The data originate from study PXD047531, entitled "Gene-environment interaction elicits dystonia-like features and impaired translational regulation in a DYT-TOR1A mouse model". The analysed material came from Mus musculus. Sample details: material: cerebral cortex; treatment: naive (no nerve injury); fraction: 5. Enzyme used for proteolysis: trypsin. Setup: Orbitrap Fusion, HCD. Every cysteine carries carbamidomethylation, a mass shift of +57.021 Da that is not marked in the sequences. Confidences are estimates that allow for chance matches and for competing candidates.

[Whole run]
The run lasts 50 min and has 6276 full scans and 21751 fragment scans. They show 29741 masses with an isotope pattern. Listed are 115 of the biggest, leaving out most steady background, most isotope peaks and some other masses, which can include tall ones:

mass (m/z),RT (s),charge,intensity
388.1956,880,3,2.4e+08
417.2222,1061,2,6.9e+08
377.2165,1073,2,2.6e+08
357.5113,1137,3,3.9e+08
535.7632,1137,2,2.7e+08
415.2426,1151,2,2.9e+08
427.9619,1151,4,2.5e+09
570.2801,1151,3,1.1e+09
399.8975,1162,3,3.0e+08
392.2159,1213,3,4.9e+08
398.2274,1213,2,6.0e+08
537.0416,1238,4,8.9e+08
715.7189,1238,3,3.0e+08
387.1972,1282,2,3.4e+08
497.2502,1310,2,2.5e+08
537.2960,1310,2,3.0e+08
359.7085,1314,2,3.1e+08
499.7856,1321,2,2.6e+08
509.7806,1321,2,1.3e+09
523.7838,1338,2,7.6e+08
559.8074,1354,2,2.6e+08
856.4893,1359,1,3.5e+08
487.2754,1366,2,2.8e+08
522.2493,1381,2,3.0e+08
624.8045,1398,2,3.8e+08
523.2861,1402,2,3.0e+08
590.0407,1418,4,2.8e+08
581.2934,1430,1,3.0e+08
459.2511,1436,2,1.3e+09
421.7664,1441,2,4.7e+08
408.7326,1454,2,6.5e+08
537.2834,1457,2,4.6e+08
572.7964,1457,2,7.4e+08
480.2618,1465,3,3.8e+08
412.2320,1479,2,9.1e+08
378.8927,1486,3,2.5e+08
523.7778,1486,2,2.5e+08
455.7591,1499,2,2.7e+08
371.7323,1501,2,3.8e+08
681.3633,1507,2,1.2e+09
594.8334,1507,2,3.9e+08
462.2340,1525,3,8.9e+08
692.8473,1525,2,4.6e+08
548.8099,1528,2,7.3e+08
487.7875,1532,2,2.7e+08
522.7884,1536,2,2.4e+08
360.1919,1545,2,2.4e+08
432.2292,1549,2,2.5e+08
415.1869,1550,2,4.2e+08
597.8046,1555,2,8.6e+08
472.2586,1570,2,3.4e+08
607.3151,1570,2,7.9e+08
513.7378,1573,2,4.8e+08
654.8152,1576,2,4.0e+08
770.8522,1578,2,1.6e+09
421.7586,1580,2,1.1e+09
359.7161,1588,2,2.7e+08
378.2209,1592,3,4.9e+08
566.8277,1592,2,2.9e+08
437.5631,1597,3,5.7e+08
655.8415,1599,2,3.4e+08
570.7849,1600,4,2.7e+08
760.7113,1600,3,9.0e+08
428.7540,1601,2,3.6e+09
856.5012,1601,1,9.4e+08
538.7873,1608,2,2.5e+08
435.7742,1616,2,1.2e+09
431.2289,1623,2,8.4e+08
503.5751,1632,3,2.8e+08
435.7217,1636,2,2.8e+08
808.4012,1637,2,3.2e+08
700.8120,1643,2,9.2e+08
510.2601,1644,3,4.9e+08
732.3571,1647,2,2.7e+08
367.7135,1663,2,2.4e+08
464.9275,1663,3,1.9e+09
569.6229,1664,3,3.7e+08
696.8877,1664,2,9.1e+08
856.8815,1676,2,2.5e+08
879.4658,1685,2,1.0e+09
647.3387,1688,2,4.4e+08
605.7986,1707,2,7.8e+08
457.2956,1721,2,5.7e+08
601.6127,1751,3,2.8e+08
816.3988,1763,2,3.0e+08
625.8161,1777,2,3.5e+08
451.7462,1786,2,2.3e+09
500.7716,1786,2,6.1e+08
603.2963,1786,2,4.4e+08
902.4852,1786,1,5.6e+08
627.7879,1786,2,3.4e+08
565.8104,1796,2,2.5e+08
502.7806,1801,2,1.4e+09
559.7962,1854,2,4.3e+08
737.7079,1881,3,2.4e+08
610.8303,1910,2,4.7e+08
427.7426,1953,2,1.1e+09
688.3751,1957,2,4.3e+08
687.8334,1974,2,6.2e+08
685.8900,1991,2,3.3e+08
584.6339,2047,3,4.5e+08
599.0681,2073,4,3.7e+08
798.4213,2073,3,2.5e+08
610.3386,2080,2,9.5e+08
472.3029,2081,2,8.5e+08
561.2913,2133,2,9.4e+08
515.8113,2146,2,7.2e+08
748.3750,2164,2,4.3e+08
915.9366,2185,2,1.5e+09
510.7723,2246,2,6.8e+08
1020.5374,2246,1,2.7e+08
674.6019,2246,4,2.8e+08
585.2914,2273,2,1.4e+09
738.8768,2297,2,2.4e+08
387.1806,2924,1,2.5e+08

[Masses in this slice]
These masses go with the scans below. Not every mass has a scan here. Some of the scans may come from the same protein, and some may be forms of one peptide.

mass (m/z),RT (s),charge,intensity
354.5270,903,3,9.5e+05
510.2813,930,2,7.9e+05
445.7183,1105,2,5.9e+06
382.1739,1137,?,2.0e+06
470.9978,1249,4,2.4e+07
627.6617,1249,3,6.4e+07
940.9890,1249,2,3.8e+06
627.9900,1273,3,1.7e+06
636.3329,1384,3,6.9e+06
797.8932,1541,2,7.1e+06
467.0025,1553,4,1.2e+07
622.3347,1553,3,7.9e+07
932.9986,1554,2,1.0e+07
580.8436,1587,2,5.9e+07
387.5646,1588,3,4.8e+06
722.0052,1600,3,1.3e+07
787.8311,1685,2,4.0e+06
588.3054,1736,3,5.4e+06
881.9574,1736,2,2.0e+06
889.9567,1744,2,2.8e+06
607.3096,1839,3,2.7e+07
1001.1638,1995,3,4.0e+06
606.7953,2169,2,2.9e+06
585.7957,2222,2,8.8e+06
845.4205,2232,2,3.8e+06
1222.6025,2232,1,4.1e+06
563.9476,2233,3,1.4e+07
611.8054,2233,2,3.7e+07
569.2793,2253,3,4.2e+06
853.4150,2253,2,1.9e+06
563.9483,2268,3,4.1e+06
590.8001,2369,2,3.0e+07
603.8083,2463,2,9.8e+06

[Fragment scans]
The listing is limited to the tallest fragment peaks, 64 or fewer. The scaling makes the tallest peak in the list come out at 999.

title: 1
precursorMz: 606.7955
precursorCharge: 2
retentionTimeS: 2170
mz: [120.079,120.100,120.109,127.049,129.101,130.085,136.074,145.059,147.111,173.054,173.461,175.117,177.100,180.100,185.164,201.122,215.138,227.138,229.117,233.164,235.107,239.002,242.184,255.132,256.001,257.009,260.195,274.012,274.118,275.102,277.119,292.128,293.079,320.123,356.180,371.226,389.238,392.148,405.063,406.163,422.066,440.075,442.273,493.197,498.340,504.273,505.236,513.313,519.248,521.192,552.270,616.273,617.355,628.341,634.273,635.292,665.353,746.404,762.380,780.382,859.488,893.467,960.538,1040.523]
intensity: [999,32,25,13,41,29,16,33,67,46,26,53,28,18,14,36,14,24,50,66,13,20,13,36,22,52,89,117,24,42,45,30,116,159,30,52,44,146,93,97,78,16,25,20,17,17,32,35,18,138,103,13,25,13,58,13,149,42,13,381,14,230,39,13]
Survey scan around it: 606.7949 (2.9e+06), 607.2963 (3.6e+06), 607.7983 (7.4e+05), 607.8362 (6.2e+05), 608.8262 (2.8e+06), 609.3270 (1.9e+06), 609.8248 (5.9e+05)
Explained peaks: 147.111 (y1); 260.195 (y2); 389.238 (y3); 552.270 (y4); 665.353 (y5); 780.382 (y6); 893.467 (y7); 1040.523 (y8); 173.054 (b2); 320.123 (b3); 129.101 (y1-H2O); 130.085 (y1-NH3); 242.184 (y2-H2O); 371.226 (y3-H2O); 762.380 (y6-H2O); 145.059 (a2); 292.128 (a3); 201.122 (int(ID-CO)); 229.117 (int(ID)); 277.119 (int(LM(diox))); 293.079 (int(M(diox)E)); 392.148 (int(DLM(diox))); 406.163 (int(LM(diox)E)); 519.248 (int(LM(diox)EL)); 521.192 (int(DLM(diox)E)); 120.079 (imm(F))
Candidate: DGFIDLM(diox)ELK - 90%
From: EF-hand domain-containing protein D2 (Efhd2, Q9D8Y0) (or a close relative)

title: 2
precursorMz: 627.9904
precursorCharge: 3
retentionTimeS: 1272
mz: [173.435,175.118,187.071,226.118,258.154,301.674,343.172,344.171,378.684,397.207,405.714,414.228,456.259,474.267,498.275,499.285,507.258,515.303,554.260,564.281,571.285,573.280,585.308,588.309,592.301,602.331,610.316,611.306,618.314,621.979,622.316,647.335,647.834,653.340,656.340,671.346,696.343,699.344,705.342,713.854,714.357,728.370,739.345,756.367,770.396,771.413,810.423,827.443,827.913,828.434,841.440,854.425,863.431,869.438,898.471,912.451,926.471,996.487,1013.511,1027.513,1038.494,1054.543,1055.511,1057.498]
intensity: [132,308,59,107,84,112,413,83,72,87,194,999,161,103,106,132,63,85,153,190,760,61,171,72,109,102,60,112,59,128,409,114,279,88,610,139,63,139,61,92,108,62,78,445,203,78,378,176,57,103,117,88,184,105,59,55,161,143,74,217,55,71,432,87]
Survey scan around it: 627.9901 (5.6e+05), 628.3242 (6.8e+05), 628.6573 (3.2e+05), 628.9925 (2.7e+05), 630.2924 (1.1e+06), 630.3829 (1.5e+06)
Explained peaks: 175.118 (y1); 515.303 (y4); 258.154 (y4++); 602.331 (y5); 301.674 (y5++); 827.443 (y7); 414.228 (y7++); 1013.511 (y9); 507.258 (y9++); 592.301 (y11++); 656.340 (y12++); 713.854 (y13++); 770.396 (y14++); 827.913 (y15++); 863.431 (y16++); 343.172 (b3); 456.259 (b4); 571.285 (b5); 699.344 (b6); 756.367 (b7); 378.684 (b7++); 869.438 (b8); 926.471 (b9); 1055.511 (b10); 854.425 (b16++); 498.275 (y4-NH3); 585.308 (y5-NH3); 810.423 (y7-NH3); 405.714 (y7-NH3++); 996.487 (y9-NH3); 647.335 (y12-H2O++); 647.834 (y12-NH3++); 705.342 (y13-NH3++); 554.260 (b5-NH3); 739.345 (b7-NH3); 1038.494 (b10-NH3); 671.346 (a6); 728.370 (a7); 898.471 (a9); 1027.513 (a10); 621.979 (p-H2O+++); 622.316 (p-NH3+++); 187.071 (int(AD)); 226.118 (int(PQ)); 397.207 (int(IGEP)); 653.340 (int(PQSPSR)); 714.357 (y13++ M+1)
Candidate: RADLN(deam)QGIGEPQSPSRR - 99%
From: EF-hand domain-containing protein D2 (Efhd2, Q9D8Y0)

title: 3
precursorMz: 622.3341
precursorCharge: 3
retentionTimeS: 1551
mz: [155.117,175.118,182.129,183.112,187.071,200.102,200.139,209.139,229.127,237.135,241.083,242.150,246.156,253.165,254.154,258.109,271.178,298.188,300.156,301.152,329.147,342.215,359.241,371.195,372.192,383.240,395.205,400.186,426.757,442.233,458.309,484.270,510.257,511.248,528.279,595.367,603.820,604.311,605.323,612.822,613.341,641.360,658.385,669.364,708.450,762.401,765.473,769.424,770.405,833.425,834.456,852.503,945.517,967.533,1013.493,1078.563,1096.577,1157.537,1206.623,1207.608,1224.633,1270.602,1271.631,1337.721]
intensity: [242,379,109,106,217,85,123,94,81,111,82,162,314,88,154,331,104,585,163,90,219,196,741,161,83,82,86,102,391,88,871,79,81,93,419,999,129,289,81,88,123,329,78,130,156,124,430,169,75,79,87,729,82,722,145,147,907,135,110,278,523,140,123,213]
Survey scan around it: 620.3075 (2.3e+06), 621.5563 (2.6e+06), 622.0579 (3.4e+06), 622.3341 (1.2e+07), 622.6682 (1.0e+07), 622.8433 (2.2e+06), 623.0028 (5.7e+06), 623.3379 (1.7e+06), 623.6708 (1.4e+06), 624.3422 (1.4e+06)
Explained peaks: 175.118 (y1); 246.156 (y2); 359.241 (y3); 458.309 (y4); 595.367 (y5); 298.188 (y5++); 708.450 (y6); 765.473 (y7); 383.240 (y7++); 852.503 (y8); 426.757 (y8++); 967.533 (y9); 484.270 (y9++); 1096.577 (y10); 1224.633 (y11); 612.822 (y11++); 1337.721 (y12); 669.364 (y12++); 762.401 (y14++); 833.425 (y16++); 200.139 (b2); 271.178 (b3); 342.215 (b4); 528.279 (b6); 641.360 (b7); 769.424 (b8); 1013.493 (b10); 1157.537 (b12); 229.127 (y2-NH3); 1078.563 (y10-H2O); 1206.623 (y11-H2O); 1207.608 (y11-NH3); 603.820 (y11-H2O++); 604.311 (y11-NH3++); 182.129 (b2-H2O); 183.112 (b2-NH3); 253.165 (b3-H2O); 254.154 (b3-NH3); 511.248 (b6-NH3); 187.071 (int(GE)); 200.102 (int(AAG)); 209.139 (int(HV-CO)); 237.135 (int(HV)); 242.150 (int(LQ)); 258.109 (int(QE)); 300.156 (int(GEL)); 329.147 (int(AAGE)); 371.195 (int(ELQ)); 395.205 (int(SGLH))
Candidate: KAAAGELQEDSGLHVLAR - 99%
From: a variant or close relative of EF-hand domain-containing protein D2 (Efhd2, Q9D8Y0)

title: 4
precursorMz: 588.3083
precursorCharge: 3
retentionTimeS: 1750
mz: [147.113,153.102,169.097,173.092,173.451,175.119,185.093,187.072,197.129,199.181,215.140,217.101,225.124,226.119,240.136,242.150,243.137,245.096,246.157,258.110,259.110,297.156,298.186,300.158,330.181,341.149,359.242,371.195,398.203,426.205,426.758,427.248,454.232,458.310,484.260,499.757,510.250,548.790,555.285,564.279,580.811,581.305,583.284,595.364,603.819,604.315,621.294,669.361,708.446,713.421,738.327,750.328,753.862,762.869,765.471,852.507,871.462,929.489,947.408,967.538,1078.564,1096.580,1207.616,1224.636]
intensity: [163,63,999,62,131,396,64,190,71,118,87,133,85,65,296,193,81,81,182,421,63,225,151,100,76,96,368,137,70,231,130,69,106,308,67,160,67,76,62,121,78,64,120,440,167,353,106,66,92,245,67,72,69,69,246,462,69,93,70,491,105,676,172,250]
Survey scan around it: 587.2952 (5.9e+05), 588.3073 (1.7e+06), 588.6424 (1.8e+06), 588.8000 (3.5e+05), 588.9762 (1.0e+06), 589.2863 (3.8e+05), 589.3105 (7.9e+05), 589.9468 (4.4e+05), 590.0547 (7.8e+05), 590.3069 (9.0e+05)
Compared with scan 3, this peptide measures about 102.08 Da lighter. Shared peaks include scan 3's y7, y8, y8++, y9, y9++, y10, y11 and y12++. Shifted by that mass: that scan's b3 to 169.097 (b2 here), b4 to 240.136 (b3 here), b6 to 426.205 (b5 here).
Explained peaks: 175.119 (y1); 246.157 (y2); 359.242 (y3); 458.310 (y4); 595.364 (y5); 298.186 (y5++); 708.446 (y6); 765.471 (y7); 852.507 (y8); 426.758 (y8++); 967.538 (y9); 484.260 (y9++); 1096.580 (y10); 548.790 (y10++); 1224.636 (y11); 669.361 (y12++); 169.097 (b2); 240.136 (b3); 297.156 (b4); 426.205 (b5); 1078.564 (y10-H2O); 1207.616 (y11-NH3); 603.819 (y11-H2O++); 604.315 (y11-NH3++); 398.203 (a5); 187.072 (int(GE)); 242.150 (int(LQ)); 258.110 (int(QE)); 300.158 (int(GEL)); 371.195 (int(ELQ))
Candidate: (+26)-AAAGELQEDSGLHVLAR - 90%
From: a variant or close relative of EF-hand domain-containing protein D2 (Efhd2, Q9D8Y0)

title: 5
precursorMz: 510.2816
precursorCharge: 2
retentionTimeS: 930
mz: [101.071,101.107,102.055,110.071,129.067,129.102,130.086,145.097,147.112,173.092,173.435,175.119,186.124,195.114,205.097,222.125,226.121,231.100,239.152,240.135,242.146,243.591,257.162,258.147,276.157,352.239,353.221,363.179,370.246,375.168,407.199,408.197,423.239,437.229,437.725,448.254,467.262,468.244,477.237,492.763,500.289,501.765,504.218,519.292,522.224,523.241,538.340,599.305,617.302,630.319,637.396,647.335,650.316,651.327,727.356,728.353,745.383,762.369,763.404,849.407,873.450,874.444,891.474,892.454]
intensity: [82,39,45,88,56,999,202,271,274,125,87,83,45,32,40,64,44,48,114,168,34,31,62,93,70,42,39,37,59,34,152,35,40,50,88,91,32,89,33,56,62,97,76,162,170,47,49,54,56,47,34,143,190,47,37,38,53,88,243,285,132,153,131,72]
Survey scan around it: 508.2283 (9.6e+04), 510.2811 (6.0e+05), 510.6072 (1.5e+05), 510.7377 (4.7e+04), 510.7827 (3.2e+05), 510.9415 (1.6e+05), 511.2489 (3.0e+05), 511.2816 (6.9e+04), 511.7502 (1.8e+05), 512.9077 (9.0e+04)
Explained peaks: 147.112 (y1); 276.157 (y2); 407.199 (y3); 522.224 (y4); 650.316 (y5); 763.404 (y6); 891.474 (y7); 257.162 (b2); 370.246 (b3); 873.450 (b7); 437.229 (b7++); 129.102 (y1-H2O); 130.086 (y1-NH3); 258.147 (y2-H2O); 504.218 (y4-H2O); 745.383 (y6-H2O); 874.444 (y7-NH3); 437.725 (y7-NH3++); 239.152 (b2-H2O); 240.135 (b2-NH3); 352.239 (b3-H2O); 353.221 (b3-NH3); 101.107 (a1); 501.765 (p-NH3++); 375.168 (int(KDM)); 101.071 (imm(Q)); 102.055 (imm(E))
Candidate: KQIKDMEK - 99%
From: EF-hand domain-containing protein D2 (Efhd2, Q9D8Y0)

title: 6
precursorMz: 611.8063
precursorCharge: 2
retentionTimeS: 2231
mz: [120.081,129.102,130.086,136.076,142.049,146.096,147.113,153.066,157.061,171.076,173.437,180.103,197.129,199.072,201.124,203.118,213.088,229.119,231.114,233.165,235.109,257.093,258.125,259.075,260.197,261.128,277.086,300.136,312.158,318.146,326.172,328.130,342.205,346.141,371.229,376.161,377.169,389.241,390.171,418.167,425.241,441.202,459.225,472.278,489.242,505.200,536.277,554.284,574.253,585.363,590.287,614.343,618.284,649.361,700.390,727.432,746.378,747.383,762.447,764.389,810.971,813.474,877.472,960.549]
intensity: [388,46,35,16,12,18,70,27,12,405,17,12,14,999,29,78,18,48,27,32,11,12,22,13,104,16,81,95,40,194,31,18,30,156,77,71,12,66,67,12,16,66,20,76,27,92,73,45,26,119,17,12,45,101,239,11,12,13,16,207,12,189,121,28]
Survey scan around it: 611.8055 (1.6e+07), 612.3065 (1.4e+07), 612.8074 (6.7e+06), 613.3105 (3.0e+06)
Against scan 1, this peptide measures about 10.02 Da heavier. The peaks in common include that scan's y1, y2 and y3.
Explained peaks: 147.113 (y1); 260.197 (y2); 389.241 (y3); 536.277 (y4); 649.361 (y5); 764.389 (y6); 877.472 (y7); 142.049 (b1); 199.072 (b2); 346.141 (b3); 459.225 (b4); 574.253 (b5); 129.102 (y1-H2O); 130.086 (y1-NH3); 371.229 (y3-H2O); 472.278 (y4-CH4SO); 585.363 (y5-CH4SO); 700.390 (y6-CH4SO); 746.378 (y6-H2O); 813.474 (y7-CH4SO); 960.549 (y8-CH4SO); 328.130 (b3-H2O); 171.076 (a2); 318.146 (a3); 201.124 (int(ID-CO)); 229.119 (int(ID)); 259.075 (int(M(ox)E-H2O)); 261.128 (int(LM(ox))); 277.086 (int(M(ox)E)); 342.205 (int(IDL)); 390.171 (int(LM(ox)E)); 489.242 (int(IDLM(ox))); 505.200 (int(DLM(ox)E)); 120.081 (imm(F))
Candidate: (+26)-DGFIDLM(ox)ELK - 85%; alternatively anything else - 15%
From: EF-hand domain-containing protein D2 (Efhd2, Q9D8Y0) (or a close relative)

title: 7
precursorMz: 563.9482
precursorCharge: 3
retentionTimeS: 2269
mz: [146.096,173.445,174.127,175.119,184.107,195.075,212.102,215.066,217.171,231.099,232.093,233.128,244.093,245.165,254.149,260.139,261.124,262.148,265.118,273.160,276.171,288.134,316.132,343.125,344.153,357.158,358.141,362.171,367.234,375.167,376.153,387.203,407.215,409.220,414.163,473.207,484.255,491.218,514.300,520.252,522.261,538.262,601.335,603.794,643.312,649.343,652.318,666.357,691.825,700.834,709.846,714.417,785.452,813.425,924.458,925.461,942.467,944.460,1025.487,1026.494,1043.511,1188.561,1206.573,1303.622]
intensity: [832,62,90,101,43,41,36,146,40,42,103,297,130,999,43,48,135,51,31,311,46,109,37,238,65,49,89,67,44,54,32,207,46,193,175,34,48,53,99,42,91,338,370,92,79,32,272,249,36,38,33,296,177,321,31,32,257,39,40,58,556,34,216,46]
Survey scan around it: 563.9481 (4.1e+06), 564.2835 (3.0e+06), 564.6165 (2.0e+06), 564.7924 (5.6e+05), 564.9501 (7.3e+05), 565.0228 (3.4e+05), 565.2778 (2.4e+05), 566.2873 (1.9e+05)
Explained peaks: 175.119 (y1); 262.148 (y2); 409.220 (y3); 538.262 (y4); 666.357 (y5); 813.425 (y6); 407.215 (y6++); 942.467 (y7); 1043.511 (y8); 522.261 (y8++); 1206.573 (y9); 603.794 (y9++); 1303.622 (y10); 652.318 (y10++); 273.160 (b2); 387.203 (b3); 484.255 (b4); 520.252 (y4-H2O); 261.124 (y4-NH3++); 924.458 (y7-H2O); 1026.494 (y8-NH3); 1188.561 (y9-H2O); 643.312 (y10-H2O++); 700.834 (y11-NH3++); 245.165 (a2); 184.107 (int(NP-CO)); 212.102 (int(NP)); 231.099 (int(TE)); 265.118 (int(YT)); 276.171 (int(FK)); 362.171 (int(PYT)); 375.167 (int(NPY)); 925.461 (y7-H2O M+1)
Candidate: (+26)-VFNPYTEFKEFSR - 90%
From: EF-hand domain-containing protein D2 (Efhd2, Q9D8Y0)

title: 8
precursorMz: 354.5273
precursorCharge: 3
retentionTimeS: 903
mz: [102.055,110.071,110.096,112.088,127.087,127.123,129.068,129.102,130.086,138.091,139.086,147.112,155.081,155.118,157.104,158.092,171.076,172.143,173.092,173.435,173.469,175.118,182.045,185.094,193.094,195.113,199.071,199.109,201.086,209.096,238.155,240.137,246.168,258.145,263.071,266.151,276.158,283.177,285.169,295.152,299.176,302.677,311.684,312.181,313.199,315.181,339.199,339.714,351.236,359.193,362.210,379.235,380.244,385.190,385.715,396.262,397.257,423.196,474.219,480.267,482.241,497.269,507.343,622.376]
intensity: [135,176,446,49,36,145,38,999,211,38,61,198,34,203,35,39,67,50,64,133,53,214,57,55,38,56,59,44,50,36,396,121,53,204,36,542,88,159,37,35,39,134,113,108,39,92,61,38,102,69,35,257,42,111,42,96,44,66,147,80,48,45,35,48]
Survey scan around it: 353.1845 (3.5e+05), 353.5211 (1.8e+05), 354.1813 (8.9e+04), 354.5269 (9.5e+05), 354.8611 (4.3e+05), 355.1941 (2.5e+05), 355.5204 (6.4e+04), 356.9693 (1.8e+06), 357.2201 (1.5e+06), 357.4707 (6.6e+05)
Explained peaks: 147.112 (y1); 276.158 (y2); 423.196 (y3); 155.118 (b1); 283.177 (b2); 396.262 (b3); 129.102 (y1-H2O); 130.086 (y1-NH3); 258.145 (y2-H2O); 359.193 (y3-CH4SO); 474.219 (y4-CH4SO); 266.151 (b2-NH3); 379.235 (b3-NH3); 311.684 (b5-NH3++); 127.123 (a1); 102.055 (imm(E))
Candidate: (+26)-KQIKDM(ox)EK - 85%; alternatively anything else - 15%
From: EF-hand domain-containing protein D2 (Efhd2, Q9D8Y0)

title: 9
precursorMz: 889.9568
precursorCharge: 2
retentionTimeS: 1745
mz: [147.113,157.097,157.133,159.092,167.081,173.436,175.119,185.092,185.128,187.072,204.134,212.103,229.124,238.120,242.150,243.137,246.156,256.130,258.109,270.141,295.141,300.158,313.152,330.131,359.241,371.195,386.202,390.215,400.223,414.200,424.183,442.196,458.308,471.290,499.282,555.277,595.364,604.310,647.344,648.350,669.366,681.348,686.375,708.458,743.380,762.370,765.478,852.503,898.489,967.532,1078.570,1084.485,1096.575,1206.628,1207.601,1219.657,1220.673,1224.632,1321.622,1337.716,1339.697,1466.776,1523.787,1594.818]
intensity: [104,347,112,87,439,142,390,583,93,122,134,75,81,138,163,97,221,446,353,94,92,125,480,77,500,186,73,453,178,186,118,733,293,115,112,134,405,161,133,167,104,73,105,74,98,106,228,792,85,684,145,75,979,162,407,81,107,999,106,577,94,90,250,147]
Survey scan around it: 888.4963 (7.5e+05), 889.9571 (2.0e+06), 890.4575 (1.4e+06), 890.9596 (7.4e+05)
Relative to scan 4, the neutral mass is about 16.00 Da heavier. Shared peaks include that scan's y5, y6, y7, y8, y9, y10, y11 and y12++. Shifted by that mass: that scan's b2 to 185.092, b3 to 256.130, b4 to 313.152, b5 to 442.196.
Explained peaks: 175.119 (y1); 246.156 (y2); 359.241 (y3); 458.308 (y4); 595.364 (y5); 708.458 (y6); 765.478 (y7); 852.503 (y8); 967.532 (y9); 1096.575 (y10); 1224.632 (y11); 1337.716 (y12); 669.366 (y12++); 1466.776 (y13); 1523.787 (y14); 1594.818 (y15); 185.092 (b2); 256.130 (b3); 313.152 (b4); 442.196 (b5); 555.277 (b6); 1321.622 (b13); 1078.570 (y10-H2O); 1206.628 (y11-H2O); 1207.601 (y11-NH3); 604.310 (y11-NH3++); 167.081 (b2-H2O); 238.120 (b3-H2O); 295.141 (b4-H2O); 424.183 (b5-H2O); 157.097 (a2); 414.200 (a5); 157.133 (int(LA-CO)); 185.128 (int(LA)); 187.072 (int(GE)); 242.150 (int(LQ)); 258.109 (int(QE)); 371.195 (int(ELQ))
Candidate: (ac)-AAAGELQEDSGLHVLAR - 90%
From: a variant or close relative of EF-hand domain-containing protein D2 (Efhd2, Q9D8Y0)

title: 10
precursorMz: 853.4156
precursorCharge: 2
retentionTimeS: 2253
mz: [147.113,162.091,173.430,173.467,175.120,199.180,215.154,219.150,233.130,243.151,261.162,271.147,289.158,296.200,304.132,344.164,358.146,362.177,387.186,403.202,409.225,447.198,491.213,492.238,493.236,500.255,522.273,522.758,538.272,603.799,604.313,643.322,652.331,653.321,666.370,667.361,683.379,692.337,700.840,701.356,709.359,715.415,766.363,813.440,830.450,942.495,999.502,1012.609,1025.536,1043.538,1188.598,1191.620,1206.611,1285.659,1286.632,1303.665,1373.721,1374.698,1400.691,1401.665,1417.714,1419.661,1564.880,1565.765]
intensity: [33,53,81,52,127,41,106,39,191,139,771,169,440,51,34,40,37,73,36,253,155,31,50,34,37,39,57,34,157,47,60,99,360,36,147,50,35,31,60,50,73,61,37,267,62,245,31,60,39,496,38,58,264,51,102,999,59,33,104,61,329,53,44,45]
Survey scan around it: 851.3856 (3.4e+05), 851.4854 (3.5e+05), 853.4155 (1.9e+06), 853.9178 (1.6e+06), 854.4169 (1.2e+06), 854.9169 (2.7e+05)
Relative to scan 7, this peptide measures about 15.99 Da heavier. The peaks in common include scan 7's y1, y3, y4, y5, y6, y8++, y9++ and y10++. Moved by the same mass: that scan's b2 to 289.158, b3 to 403.202, b4 to 500.255.
Explained peaks: 175.120 (y1); 409.225 (y3); 538.272 (y4); 666.370 (y5); 813.440 (y6); 942.495 (y7); 1043.538 (y8); 522.273 (y8++); 1206.611 (y9); 603.799 (y9++); 1303.665 (y10); 652.331 (y10++); 1417.714 (y11); 709.359 (y11++); 289.158 (b2); 403.202 (b3); 500.255 (b4); 766.363 (b12++); 1025.536 (y8-H2O); 1188.598 (y9-H2O); 1285.659 (y10-H2O); 1286.632 (y10-NH3); 643.322 (y10-H2O++); 700.840 (y11-NH3++); 271.147 (b2-H2O); 261.162 (a2); 344.164 (int(PYT-H2O)); 362.177 (int(PYT))
Candidate: (ac)-VFNPYTEFKEFSR - 85%; alternatively anything else - 15%
From: EF-hand domain-containing protein D2 (Efhd2, Q9D8Y0)

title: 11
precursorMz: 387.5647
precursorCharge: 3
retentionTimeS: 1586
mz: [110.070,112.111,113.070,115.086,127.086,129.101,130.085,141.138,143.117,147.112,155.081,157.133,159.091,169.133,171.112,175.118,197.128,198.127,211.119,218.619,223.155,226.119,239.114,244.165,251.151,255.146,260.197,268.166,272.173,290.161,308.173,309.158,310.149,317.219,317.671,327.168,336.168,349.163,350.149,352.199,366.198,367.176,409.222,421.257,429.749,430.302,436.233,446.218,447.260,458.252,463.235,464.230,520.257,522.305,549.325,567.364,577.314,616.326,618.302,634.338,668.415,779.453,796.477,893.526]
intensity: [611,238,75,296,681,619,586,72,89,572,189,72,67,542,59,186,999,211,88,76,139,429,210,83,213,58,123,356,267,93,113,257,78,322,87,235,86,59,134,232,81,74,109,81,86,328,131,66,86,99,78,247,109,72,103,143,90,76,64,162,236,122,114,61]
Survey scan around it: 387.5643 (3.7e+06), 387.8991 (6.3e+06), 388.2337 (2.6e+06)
Explained peaks: 147.112 (y1); 260.197 (y2); 317.219 (y3); 430.302 (y4); 567.364 (y5); 668.415 (y6); 796.477 (y7); 893.526 (y8); 447.260 (y8++); 197.128 (b2); 268.166 (b3); 366.198 (b7++); 129.101 (y1-H2O); 130.085 (y1-NH3); 779.453 (y7-NH3); 112.111 (a1); 169.133 (a2); 143.117 (int(LG-CO)); 171.112 (int(LG)); 211.119 (int(TH-CO)); 223.155 (int(HL-CO)); 226.119 (int(PQ)); 239.114 (int(TH)); 251.151 (int(HL)); 308.173 (int(HLG)); 309.158 (int(PQT-H2O)); 327.168 (int(PQT)); 349.163 (int(QTH-H2O)); 352.199 (int(THL)); 367.176 (int(QTH)); 409.222 (int(THLG)); 421.257 (int(HLGL)); 464.230 (int(PQTH)); 577.314 (int(PQTHL)); 110.070 (imm(H))
Candidate: (+26)-LGAPQTHLGLK - 85%; alternatively anything else - 15%
From: EF-hand domain-containing protein D2 (Efhd2, Q9D8Y0) (or a close relative)

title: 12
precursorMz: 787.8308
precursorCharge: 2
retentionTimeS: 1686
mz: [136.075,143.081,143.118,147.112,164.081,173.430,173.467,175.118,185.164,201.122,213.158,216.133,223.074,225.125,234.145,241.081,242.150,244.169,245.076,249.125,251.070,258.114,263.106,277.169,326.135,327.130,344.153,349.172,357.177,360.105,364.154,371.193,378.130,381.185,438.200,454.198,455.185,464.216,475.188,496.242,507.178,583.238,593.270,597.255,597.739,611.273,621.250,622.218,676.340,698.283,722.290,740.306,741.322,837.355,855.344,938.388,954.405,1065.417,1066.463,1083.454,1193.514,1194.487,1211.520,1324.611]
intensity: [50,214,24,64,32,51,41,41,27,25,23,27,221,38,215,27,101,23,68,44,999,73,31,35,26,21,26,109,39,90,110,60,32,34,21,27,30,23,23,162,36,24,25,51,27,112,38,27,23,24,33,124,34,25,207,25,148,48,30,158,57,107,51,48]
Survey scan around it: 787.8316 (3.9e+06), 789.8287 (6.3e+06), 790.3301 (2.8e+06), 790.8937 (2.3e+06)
Explained peaks: 147.112 (y1); 234.145 (y2); 349.172 (y3); 496.242 (y4); 611.273 (y5); 740.306 (y6); 855.344 (y7); 954.405 (y8); 1083.454 (y9); 1211.520 (y10); 1324.611 (y11); 251.070 (b2); 364.154 (b3); 621.250 (b5); 216.133 (y2-H2O); 722.290 (y6-H2O); 1065.417 (y9-H2O); 1193.514 (y10-H2O); 1194.487 (y10-NH3); 597.255 (y10-H2O++); 597.739 (y10-NH3++); 475.188 (b4-NH3); 223.074 (a2); 242.150 (int(IQ)); 245.076 (int(DE)); 357.177 (int(QEV)); 360.105 (int(DED)); 371.193 (int(IQE)); 378.130 (int(DFD))
Candidate: SM(diox)IQEVDEDFDSK - 85%; alternatively anything else - 15%
From: EF-hand domain-containing protein D2 (Efhd2, Q9D8Y0)

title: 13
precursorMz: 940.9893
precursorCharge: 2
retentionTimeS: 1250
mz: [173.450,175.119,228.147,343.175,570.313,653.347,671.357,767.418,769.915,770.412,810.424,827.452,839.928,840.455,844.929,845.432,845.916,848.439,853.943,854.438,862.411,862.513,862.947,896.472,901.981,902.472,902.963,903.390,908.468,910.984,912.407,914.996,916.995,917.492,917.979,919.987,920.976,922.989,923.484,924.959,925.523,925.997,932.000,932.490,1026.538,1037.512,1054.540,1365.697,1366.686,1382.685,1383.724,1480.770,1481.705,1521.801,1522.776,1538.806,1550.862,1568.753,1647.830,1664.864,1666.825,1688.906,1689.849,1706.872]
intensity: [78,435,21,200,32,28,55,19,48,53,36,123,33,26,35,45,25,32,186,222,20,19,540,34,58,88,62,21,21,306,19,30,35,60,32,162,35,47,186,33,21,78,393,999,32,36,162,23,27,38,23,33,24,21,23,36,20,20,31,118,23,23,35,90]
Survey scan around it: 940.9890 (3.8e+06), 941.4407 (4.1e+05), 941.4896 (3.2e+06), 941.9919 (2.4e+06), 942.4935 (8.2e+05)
Compared with scan 2, the neutral mass is about 0.99 Da lighter. Shared peaks include scan 2's b3, y1 and y7. Moved by the same mass, divided by the ion's charge: that scan's b5 to 570.313, b10 to 1054.540, b16++ to 853.943, y14++ to 769.915, y16++ to 862.947.
Explained peaks: 175.119 (y1); 827.452 (y7); 1538.806 (y14); 769.915 (y14++); 862.947 (y16++); 228.147 (b2); 343.175 (b3); 570.313 (b5); 1054.540 (b10); 1366.686 (b13); 1706.872 (b16); 853.943 (b16++); 810.424 (y7-NH3); 1521.801 (y14-NH3); 854.438 (y16-NH3++); 908.468 (b9-NH3); 1037.512 (b10-NH3); 1689.849 (b16-NH3); 844.929 (b16-H2O++); 845.432 (b16-NH3++); 1026.538 (a10); 932.000 (p-H2O++); 932.490 (p-NH3++); 653.347 (int(PQSPSR)); 770.412 (y14++ M+1)
Candidate: RADLNQGIGEPQSPSRR - 90%
From: EF-hand domain-containing protein D2 (Efhd2, Q9D8Y0)

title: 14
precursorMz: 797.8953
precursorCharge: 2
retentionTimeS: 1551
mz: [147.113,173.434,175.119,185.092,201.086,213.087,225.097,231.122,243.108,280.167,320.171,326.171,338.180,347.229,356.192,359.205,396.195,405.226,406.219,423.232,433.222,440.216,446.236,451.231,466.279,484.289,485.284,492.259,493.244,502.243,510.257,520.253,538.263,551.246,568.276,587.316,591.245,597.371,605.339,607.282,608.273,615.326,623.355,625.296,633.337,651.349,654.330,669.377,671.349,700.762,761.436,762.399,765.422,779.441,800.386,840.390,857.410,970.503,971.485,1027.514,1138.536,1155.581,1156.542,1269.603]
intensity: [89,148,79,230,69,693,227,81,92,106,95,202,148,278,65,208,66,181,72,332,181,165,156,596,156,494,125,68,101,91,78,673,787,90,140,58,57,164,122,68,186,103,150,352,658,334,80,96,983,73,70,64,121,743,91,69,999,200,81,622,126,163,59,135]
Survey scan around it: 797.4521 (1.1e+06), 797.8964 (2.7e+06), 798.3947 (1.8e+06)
Explained peaks: 175.119 (y1); 359.205 (y3); 446.236 (y4); 671.349 (y6); 800.386 (y7); 857.410 (y8); 970.503 (y9); 1027.514 (y10); 1155.581 (y11); 1269.603 (y12); 213.087 (b2); 326.171 (b3); 440.216 (b4); 568.276 (b5); 625.296 (b6); 654.330 (y6-NH3); 840.390 (y8-NH3); 1138.536 (y11-NH3); 551.246 (b5-NH3); 607.282 (b6-H2O); 608.273 (b6-NH3); 185.092 (a2); 243.108 (int(NQ)); 356.192 (int(LNQ))
Candidate: (+26)-ADLNQGIGEPQSPSR - 80%; alternatively anything else - 20%
From: EF-hand domain-containing protein D2 (Efhd2, Q9D8Y0), if the peptide is right

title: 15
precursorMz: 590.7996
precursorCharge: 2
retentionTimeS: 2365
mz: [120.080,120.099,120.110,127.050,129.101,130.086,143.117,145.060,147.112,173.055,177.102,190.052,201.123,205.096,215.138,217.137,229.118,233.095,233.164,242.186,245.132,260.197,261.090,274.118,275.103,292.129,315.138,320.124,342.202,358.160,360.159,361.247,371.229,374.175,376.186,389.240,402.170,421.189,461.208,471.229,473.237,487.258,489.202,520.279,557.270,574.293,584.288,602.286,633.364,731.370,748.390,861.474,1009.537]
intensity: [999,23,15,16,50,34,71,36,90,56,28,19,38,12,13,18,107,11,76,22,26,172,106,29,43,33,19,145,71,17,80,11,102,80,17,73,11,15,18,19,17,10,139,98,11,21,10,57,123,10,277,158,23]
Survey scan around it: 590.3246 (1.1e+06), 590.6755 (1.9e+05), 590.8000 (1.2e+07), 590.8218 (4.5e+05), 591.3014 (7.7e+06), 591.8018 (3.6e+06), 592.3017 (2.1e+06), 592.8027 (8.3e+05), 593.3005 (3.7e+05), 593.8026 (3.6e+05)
Relative to scan 1, the neutral mass is about 31.99 Da lighter. The peaks in common include that scan's b2, b3, y1, y2 and y3. Moved by the same mass: scan 1's y4 to 520.279, y5 to 633.364, y6 to 748.390, y7 to 861.474.
Explained peaks: 147.112 (y1); 260.197 (y2); 389.240 (y3); 520.279 (y4); 633.364 (y5); 748.390 (y6); 861.474 (y7); 173.055 (b2); 320.124 (b3); 129.101 (y1-H2O); 130.086 (y1-NH3); 242.186 (y2-H2O); 371.229 (y3-H2O); 731.370 (y6-NH3); 145.060 (a2); 292.129 (a3); 177.102 (int(GF-CO)); 201.123 (int(ID-CO)); 205.096 (int(GF)); 217.137 (int(LM-CO)); 229.118 (int(ID)); 233.095 (int(ME-CO)); 245.132 (int(LM)); 261.090 (int(ME)); 342.202 (int(IDL)); 360.159 (int(DLM)); 374.175 (int(LME)); 376.186 (int(FID)); 487.258 (int(LMEL)); 489.202 (int(DLME)); 120.080 (imm(F))
Candidate: DGFIDLMELK - 99%
From: EF-hand domain-containing protein D2 (Efhd2, Q9D8Y0) (or a close relative)

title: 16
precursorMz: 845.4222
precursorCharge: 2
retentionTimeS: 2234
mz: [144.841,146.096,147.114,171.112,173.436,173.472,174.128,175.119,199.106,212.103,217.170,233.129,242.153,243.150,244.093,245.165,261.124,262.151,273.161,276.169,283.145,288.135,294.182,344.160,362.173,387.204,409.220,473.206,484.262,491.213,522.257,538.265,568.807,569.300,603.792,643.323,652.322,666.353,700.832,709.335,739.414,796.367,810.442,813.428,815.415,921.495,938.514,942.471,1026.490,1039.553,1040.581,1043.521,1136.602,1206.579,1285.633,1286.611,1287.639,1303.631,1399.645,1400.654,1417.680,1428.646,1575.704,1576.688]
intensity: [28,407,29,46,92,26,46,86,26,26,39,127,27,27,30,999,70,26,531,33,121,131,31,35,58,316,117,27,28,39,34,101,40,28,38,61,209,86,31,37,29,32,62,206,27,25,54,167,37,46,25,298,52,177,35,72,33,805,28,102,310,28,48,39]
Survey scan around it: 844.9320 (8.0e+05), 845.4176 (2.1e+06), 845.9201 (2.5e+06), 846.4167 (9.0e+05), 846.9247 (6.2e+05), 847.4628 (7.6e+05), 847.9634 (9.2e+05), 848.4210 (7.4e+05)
Same neutral mass as scan 7, in a different charge state. Shared peaks include scan 7's y6, y7, y8, y8++, y9, y9++, y10 and y10++.
Explained peaks: 175.119 (y1); 262.151 (y2); 409.220 (y3); 538.265 (y4); 666.353 (y5); 813.428 (y6); 942.471 (y7); 1043.521 (y8); 522.257 (y8++); 1206.579 (y9); 603.792 (y9++); 1303.631 (y10); 652.322 (y10++); 1417.680 (y11); 709.335 (y11++); 273.161 (b2); 387.204 (b3); 484.262 (b4); 1026.490 (y8-NH3); 1285.633 (y10-H2O); 1286.611 (y10-NH3); 643.323 (y10-H2O++); 1400.654 (y11-NH3); 700.832 (y11-NH3++); 245.165 (a2); 212.103 (int(NP)); 233.129 (int(PY-CO)); 261.124 (int(PY)); 276.169 (int(FK)); 344.160 (int(PYT-H2O)); 362.173 (int(PYT)); 491.213 (int(PYTE))
Candidate: (+26)-VFNPYTEFKEFSR - 80%; alternatively anything else - 20%
From: EF-hand domain-containing protein D2 (Efhd2, Q9D8Y0), if the peptide is right

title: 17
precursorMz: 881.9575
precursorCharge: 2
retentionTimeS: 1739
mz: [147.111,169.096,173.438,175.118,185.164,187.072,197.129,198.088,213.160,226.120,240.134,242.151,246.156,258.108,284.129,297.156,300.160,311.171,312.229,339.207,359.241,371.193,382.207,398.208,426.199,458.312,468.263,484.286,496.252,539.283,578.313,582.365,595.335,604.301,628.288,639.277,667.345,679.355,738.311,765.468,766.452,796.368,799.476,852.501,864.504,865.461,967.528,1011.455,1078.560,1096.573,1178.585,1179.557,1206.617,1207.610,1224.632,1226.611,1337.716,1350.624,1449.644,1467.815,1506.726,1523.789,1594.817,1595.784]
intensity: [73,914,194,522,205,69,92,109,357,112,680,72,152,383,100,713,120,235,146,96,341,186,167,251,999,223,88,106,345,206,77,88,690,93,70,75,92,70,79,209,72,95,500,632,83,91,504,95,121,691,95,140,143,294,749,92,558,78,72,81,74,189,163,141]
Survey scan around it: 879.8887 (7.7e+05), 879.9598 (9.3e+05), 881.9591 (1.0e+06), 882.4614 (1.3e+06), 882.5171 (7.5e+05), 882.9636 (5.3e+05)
Same neutral mass as scan 4, in a different charge state and at about the same time. Recurring here: that scan's y2, y3, y4, y7, y8, y9, y10 and y11.
Explained peaks: 175.118 (y1); 246.156 (y2); 359.241 (y3); 458.312 (y4); 765.468 (y7); 852.501 (y8); 967.528 (y9); 1096.573 (y10); 1224.632 (y11); 1337.716 (y12); 1523.789 (y14); 1594.817 (y15); 169.096 (b2); 240.134 (b3); 297.156 (b4); 426.199 (b5); 539.283 (b6); 667.345 (b7); 1078.560 (y10-H2O); 1206.617 (y11-H2O); 1207.610 (y11-NH3); 604.301 (y11-NH3++); 185.164 (int(VL-CO)); 187.072 (int(GE)); 213.160 (int(VL)); 242.151 (int(LQ)); 258.108 (int(QE)); 371.193 (int(ELQ))
Candidate: (+26)-AAAGELQEDSGLHVLAR - 90%
From: a variant or close relative of EF-hand domain-containing protein D2 (Efhd2, Q9D8Y0)

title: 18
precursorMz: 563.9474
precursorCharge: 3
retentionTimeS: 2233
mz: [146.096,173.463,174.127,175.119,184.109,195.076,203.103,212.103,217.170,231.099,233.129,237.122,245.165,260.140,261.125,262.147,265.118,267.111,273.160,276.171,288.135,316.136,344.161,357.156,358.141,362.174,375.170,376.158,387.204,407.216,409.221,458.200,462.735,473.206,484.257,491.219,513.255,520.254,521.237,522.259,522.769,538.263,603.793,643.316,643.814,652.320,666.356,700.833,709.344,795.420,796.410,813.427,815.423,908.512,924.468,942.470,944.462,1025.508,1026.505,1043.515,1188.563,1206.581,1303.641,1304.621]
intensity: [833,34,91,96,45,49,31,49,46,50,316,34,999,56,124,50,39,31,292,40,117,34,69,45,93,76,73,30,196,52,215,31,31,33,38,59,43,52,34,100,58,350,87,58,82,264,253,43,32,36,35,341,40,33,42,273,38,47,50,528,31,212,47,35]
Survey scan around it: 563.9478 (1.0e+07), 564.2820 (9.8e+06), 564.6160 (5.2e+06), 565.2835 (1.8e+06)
Same precursor as scan 7. Shared peaks include that scan's y6++, y7, y8, y8++, y9, y9++, y10 and y10++.
Explained peaks: 175.119 (y1); 409.221 (y3); 538.263 (y4); 666.356 (y5); 813.427 (y6); 407.216 (y6++); 942.470 (y7); 1043.515 (y8); 522.259 (y8++); 1206.581 (y9); 603.793 (y9++); 1303.641 (y10); 652.320 (y10++); 709.344 (y11++); 273.160 (b2); 387.204 (b3); 484.257 (b4); 520.254 (y4-H2O); 521.237 (y4-NH3); 261.125 (y4-NH3++); 795.420 (y6-H2O); 924.468 (y7-H2O); 462.735 (y7-H2O++); 1025.508 (y8-H2O); 513.255 (y8-H2O++); 1188.563 (y9-H2O); 643.316 (y10-H2O++); 643.814 (y10-NH3++); 700.833 (y11-NH3++); 245.165 (a2); 184.109 (int(NP-CO)); 203.103 (int(TE-CO)); 212.103 (int(NP)); 231.099 (int(TE)); 237.122 (int(YT-CO)); 265.118 (int(YT)); 276.171 (int(FK)); 344.161 (int(PYT-H2O)); 362.174 (int(PYT)); 375.170 (int(NPY)); 1026.505 (y8-H2O M+1)
Candidate: (+26)-VFNPYTEFKEFSR - 90%
From: EF-hand domain-containing protein D2 (Efhd2, Q9D8Y0)

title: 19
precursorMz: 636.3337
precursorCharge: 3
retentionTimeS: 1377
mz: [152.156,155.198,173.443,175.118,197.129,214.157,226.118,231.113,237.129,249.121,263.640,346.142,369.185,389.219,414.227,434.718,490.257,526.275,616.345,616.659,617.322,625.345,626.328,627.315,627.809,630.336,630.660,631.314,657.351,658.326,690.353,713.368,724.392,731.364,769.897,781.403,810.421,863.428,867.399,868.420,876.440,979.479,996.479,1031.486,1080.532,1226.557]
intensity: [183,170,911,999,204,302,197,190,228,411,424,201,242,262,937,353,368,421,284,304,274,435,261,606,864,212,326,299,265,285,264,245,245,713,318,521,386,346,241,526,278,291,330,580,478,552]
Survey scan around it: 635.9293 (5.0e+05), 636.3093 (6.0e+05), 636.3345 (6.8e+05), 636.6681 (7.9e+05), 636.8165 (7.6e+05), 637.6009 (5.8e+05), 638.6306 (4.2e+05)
Explained peaks: 175.118 (y1); 414.227 (y7++); 713.368 (y13++); 769.897 (y14++); 369.185 (b3); 781.403 (b7); 1080.532 (b10); 810.421 (y7-NH3); 996.479 (y9-NH3); 630.336 (p-H2O+++); 630.660 (p-NH3+++)
Candidate: (+26)-RADLNQGIGEPQSPSRR - 30%; alternatively anything else - 70%
From: EF-hand domain-containing protein D2 (Efhd2, Q9D8Y0), if the peptide is right

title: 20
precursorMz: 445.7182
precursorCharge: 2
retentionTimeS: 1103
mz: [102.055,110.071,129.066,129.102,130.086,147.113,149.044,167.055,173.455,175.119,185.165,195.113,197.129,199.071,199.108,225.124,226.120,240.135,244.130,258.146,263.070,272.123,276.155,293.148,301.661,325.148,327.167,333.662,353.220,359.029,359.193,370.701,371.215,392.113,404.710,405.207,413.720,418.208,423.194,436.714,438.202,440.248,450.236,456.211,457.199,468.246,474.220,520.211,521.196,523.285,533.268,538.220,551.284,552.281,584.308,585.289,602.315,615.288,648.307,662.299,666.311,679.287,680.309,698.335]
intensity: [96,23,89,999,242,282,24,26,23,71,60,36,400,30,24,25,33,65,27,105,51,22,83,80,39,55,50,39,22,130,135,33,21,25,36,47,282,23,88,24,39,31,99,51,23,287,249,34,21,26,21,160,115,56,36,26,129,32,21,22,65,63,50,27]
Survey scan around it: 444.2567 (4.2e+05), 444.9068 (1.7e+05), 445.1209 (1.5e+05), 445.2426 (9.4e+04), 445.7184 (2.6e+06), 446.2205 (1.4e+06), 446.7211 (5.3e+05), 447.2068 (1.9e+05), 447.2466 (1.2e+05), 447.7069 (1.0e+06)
Relative to scan 8, this peptide measures about 171.14 Da lighter. Shared peaks include that scan's y1, y2 and y3. Shifted by that mass: scan 8's b3 to 225.124 (b2 here).
Explained peaks: 147.113 (y1); 276.155 (y2); 423.194 (y3); 538.220 (y4); 666.311 (y5); 333.662 (y5++); 225.124 (b2); 353.220 (b3); 468.246 (b4); 615.288 (b5); 129.102 (y1-H2O); 130.086 (y1-NH3); 258.146 (y2-H2O); 359.193 (y3-CH4SO); 474.220 (y4-CH4SO); 520.211 (y4-H2O); 521.196 (y4-NH3); 602.315 (y5-CH4SO); 648.307 (y5-H2O); 301.661 (y5-CH4SO++); 325.148 (y5-NH3++); 450.236 (b4-H2O); 551.284 (b5-CH4SO); 197.129 (a2); 413.720 (p-CH4SO++); 436.714 (p-H2O++); 392.113 (int(DM(ox)E)); 102.055 (imm(E))
Candidate: (pyro)-QIKDM(ox)EK - 99%
From: EF-hand domain-containing protein D2 (Efhd2, Q9D8Y0)

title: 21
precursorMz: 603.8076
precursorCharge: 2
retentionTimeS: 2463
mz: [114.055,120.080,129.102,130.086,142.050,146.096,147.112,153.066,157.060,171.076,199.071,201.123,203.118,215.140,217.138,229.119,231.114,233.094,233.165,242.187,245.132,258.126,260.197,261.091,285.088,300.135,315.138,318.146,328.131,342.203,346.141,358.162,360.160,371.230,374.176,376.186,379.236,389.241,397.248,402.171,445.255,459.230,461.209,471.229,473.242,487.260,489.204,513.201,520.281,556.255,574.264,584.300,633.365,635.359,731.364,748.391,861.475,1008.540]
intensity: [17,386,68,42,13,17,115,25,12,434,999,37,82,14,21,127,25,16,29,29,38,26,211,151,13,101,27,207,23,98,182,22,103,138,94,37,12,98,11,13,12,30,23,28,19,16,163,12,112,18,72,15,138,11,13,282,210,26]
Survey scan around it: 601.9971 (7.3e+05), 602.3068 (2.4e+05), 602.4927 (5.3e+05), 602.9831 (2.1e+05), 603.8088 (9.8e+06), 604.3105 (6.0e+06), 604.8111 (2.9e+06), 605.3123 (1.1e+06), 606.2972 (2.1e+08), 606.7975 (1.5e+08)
Against scan 6, this peptide measures about 16.00 Da lighter. The peaks in common include that scan's b1, b2, b3, b4, y1, y2 and y3. Moved by the same mass: scan 6's y4 to 520.281, y5 to 633.365, y6 to 748.391, y7 to 861.475.
Explained peaks: 147.112 (y1); 260.197 (y2); 389.241 (y3); 520.281 (y4); 633.365 (y5); 748.391 (y6); 861.475 (y7); 1008.540 (y8); 142.050 (b1); 199.071 (b2); 346.141 (b3); 459.230 (b4); 129.102 (y1-H2O); 130.086 (y1-NH3); 242.187 (y2-H2O); 371.230 (y3-H2O); 731.364 (y6-NH3); 328.131 (b3-H2O); 114.055 (a1); 171.076 (a2); 318.146 (a3); 201.123 (int(ID-CO)); 217.138 (int(LM-CO)); 229.119 (int(ID)); 233.094 (int(ME-CO)); 245.132 (int(LM)); 261.091 (int(ME)); 342.203 (int(IDL)); 360.160 (int(DLM)); 374.176 (int(LME)); 376.186 (int(FID)); 473.242 (int(IDLM)); 487.260 (int(LMEL)); 489.204 (int(DLME)); 120.080 (imm(F))
Candidate: (+26)-DGFIDLMELK - 85%; alternatively anything else - 15%
From: EF-hand domain-containing protein D2 (Efhd2, Q9D8Y0) (or a close relative)

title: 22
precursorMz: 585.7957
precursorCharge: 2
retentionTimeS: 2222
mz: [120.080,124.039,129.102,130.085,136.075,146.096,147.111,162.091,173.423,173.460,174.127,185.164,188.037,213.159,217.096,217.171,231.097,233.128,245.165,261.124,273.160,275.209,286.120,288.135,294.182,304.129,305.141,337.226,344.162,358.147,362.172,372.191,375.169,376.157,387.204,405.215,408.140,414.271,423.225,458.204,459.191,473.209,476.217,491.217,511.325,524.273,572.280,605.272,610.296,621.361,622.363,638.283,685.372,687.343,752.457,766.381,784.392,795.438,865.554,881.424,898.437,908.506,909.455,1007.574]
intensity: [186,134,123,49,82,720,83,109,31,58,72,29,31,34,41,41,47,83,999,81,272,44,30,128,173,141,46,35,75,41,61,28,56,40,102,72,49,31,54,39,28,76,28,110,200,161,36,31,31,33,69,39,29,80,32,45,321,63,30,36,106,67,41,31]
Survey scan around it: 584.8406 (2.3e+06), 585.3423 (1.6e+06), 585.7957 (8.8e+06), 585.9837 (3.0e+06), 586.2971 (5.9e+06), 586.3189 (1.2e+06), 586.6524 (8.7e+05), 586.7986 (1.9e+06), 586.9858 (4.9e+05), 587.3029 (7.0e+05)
Relative to scan 18, the neutral mass is about 519.24 Da lighter. Shared peaks include that scan's b2 and b3. Shifted by that mass: that scan's y5 to 147.111 (y1 here), y6 to 294.182 (y2 here), y7 to 423.225 (y3 here), y8 to 524.273 (y4 here), y9 to 687.343 (y5 here).
Explained peaks: 147.111 (y1); 294.182 (y2); 423.225 (y3); 524.273 (y4); 687.343 (y5); 784.392 (y6); 898.437 (y7); 273.160 (b2); 387.204 (b3); 129.102 (y1-H2O); 130.085 (y1-NH3); 405.215 (y3-H2O); 766.381 (y6-H2O); 245.165 (a2); 231.097 (int(TE)); 233.128 (int(PY-CO)); 261.124 (int(PY)); 344.162 (int(PYT-H2O)); 362.172 (int(PYT)); 375.169 (int(NPY)); 476.217 (int(NPYT)); 491.217 (int(PYTE)); 638.283 (int(PYTEF)); 120.080 (imm(F)); 136.075 (imm(Y))
Candidate: (+26)-VFNPYTEFK - 85%; alternatively anything else - 15%
From: EF-hand domain-containing protein D2 (Efhd2, Q9D8Y0)

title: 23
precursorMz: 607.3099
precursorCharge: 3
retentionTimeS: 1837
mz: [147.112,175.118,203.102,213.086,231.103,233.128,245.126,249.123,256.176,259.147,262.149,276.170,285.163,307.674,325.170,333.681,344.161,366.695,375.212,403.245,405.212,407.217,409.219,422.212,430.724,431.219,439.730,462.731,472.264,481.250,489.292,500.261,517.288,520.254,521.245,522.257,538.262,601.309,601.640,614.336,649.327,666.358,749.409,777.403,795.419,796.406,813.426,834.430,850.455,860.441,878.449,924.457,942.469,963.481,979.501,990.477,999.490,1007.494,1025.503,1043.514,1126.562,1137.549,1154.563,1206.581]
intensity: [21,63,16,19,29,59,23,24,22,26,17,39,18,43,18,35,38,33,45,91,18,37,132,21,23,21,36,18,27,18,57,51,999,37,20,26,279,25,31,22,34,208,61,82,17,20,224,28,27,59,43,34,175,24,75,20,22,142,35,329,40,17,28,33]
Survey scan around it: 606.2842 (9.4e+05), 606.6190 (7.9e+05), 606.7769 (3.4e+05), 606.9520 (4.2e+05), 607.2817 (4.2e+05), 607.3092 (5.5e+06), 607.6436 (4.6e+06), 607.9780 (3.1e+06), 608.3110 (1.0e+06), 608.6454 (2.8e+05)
Relative to scan 10, the neutral mass is about 114.09 Da heavier. The peaks in common include scan 10's y1, y3, y4, y5 and y6. Shifted by that mass: scan 10's b2 to 403.245 (b3 here), b3 to 517.288 (b4 here), b4 to 614.336 (b5 here).
Explained peaks: 175.118 (y1); 262.149 (y2); 409.219 (y3); 538.262 (y4); 666.358 (y5); 333.681 (y5++); 813.426 (y6); 407.217 (y6++); 942.469 (y7); 1043.514 (y8); 522.257 (y8++); 1206.581 (y9); 256.176 (b2); 403.245 (b3); 517.288 (b4); 259.147 (b4++); 614.336 (b5); 307.674 (b5++); 777.403 (b6); 878.449 (b7); 439.730 (b7++); 1007.494 (b8); 1154.563 (b9); 245.126 (y2-NH3); 520.254 (y4-H2O); 649.327 (y5-NH3); 325.170 (y5-NH3++); 795.419 (y6-H2O); 796.406 (y6-NH3); 924.457 (y7-H2O); 462.731 (y7-H2O++); 1025.503 (y8-H2O); 500.261 (b4-NH3); 860.441 (b7-H2O); 430.724 (b7-H2O++); 431.219 (b7-NH3++); 489.292 (a4); 749.409 (a6); 850.455 (a7); 979.501 (a8); 1126.562 (a9); 601.309 (p-H2O+++); 276.170 (int(FK)); 405.212 (int(EFK)); 601.640 (p-H2O+++ M+1)
Candidate: RVFNPYTEFKEFSR - 99%
From: EF-hand domain-containing protein D2 (Efhd2, Q9D8Y0)

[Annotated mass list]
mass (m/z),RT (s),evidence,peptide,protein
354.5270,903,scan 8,(+26)-KQIKDM(ox)EK,Efhd2
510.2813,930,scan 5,KQIKDMEK,Efhd2
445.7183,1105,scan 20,(pyro)-QIKDM(ox)EK,Efhd2
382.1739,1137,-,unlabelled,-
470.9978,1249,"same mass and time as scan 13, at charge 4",RADLNQGIGEPQSPSRR,Efhd2
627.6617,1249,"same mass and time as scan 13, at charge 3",RADLNQGIGEPQSPSRR,Efhd2
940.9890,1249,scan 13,RADLNQGIGEPQSPSRR,Efhd2
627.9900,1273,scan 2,RADLN(deam)QGIGEPQSPSRR,Efhd2
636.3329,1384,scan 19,(+26)-RADLNQGIGEPQSPSRR (only a guess),"Efhd2, if the peptide is right"
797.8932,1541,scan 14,(+26)-ADLNQGIGEPQSPSR (uncertain),"Efhd2, if the peptide is right"
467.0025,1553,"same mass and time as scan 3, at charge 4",KAAAGELQEDSGLHVLAR,a variant or close relative of Efhd2
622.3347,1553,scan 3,KAAAGELQEDSGLHVLAR,a variant or close relative of Efhd2
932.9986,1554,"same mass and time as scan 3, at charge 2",KAAAGELQEDSGLHVLAR,a variant or close relative of Efhd2
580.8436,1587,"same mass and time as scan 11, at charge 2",(+26)-LGAPQTHLGLK,Efhd2 (or a close relative)
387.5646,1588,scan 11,(+26)-LGAPQTHLGLK,Efhd2 (or a close relative)
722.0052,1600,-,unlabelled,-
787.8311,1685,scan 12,SM(diox)IQEVDEDFDSK,Efhd2
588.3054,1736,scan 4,(+26)-AAAGELQEDSGLHVLAR,a variant or close relative of Efhd2
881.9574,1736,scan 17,(+26)-AAAGELQEDSGLHVLAR,a variant or close relative of Efhd2
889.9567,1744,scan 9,(ac)-AAAGELQEDSGLHVLAR,a variant or close relative of Efhd2
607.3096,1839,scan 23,RVFNPYTEFKEFSR,Efhd2
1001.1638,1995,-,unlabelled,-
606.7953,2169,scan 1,DGFIDLM(diox)ELK,Efhd2 (or a close relative)
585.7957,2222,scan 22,(+26)-VFNPYTEFK,Efhd2
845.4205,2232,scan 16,(+26)-VFNPYTEFKEFSR (uncertain),"Efhd2, if the peptide is right"
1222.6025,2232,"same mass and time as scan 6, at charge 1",(+26)-DGFIDLM(ox)ELK,Efhd2 (or a close relative)
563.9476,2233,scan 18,(+26)-VFNPYTEFKEFSR,Efhd2
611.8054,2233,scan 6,(+26)-DGFIDLM(ox)ELK,Efhd2 (or a close relative)
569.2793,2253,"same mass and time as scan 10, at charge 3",(ac)-VFNPYTEFKEFSR,Efhd2
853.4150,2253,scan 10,(ac)-VFNPYTEFKEFSR,Efhd2
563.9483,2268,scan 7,(+26)-VFNPYTEFKEFSR,Efhd2
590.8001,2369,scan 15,DGFIDLMELK,Efhd2 (or a close relative)
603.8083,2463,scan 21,(+26)-DGFIDLMELK,Efhd2 (or a close relative)

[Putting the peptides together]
- Scans 1, 2, 3, 4, 5, 6, 7, 8, 9, 10, 11, 12, 13, 15, 17, 18, 20, 21, 22 and 23: 11 peptides of EF-hand domain-containing protein D2 (Efhd2, Q9D8Y0) or of its close relatives. Scans 14, 16 and 19 may belong here too.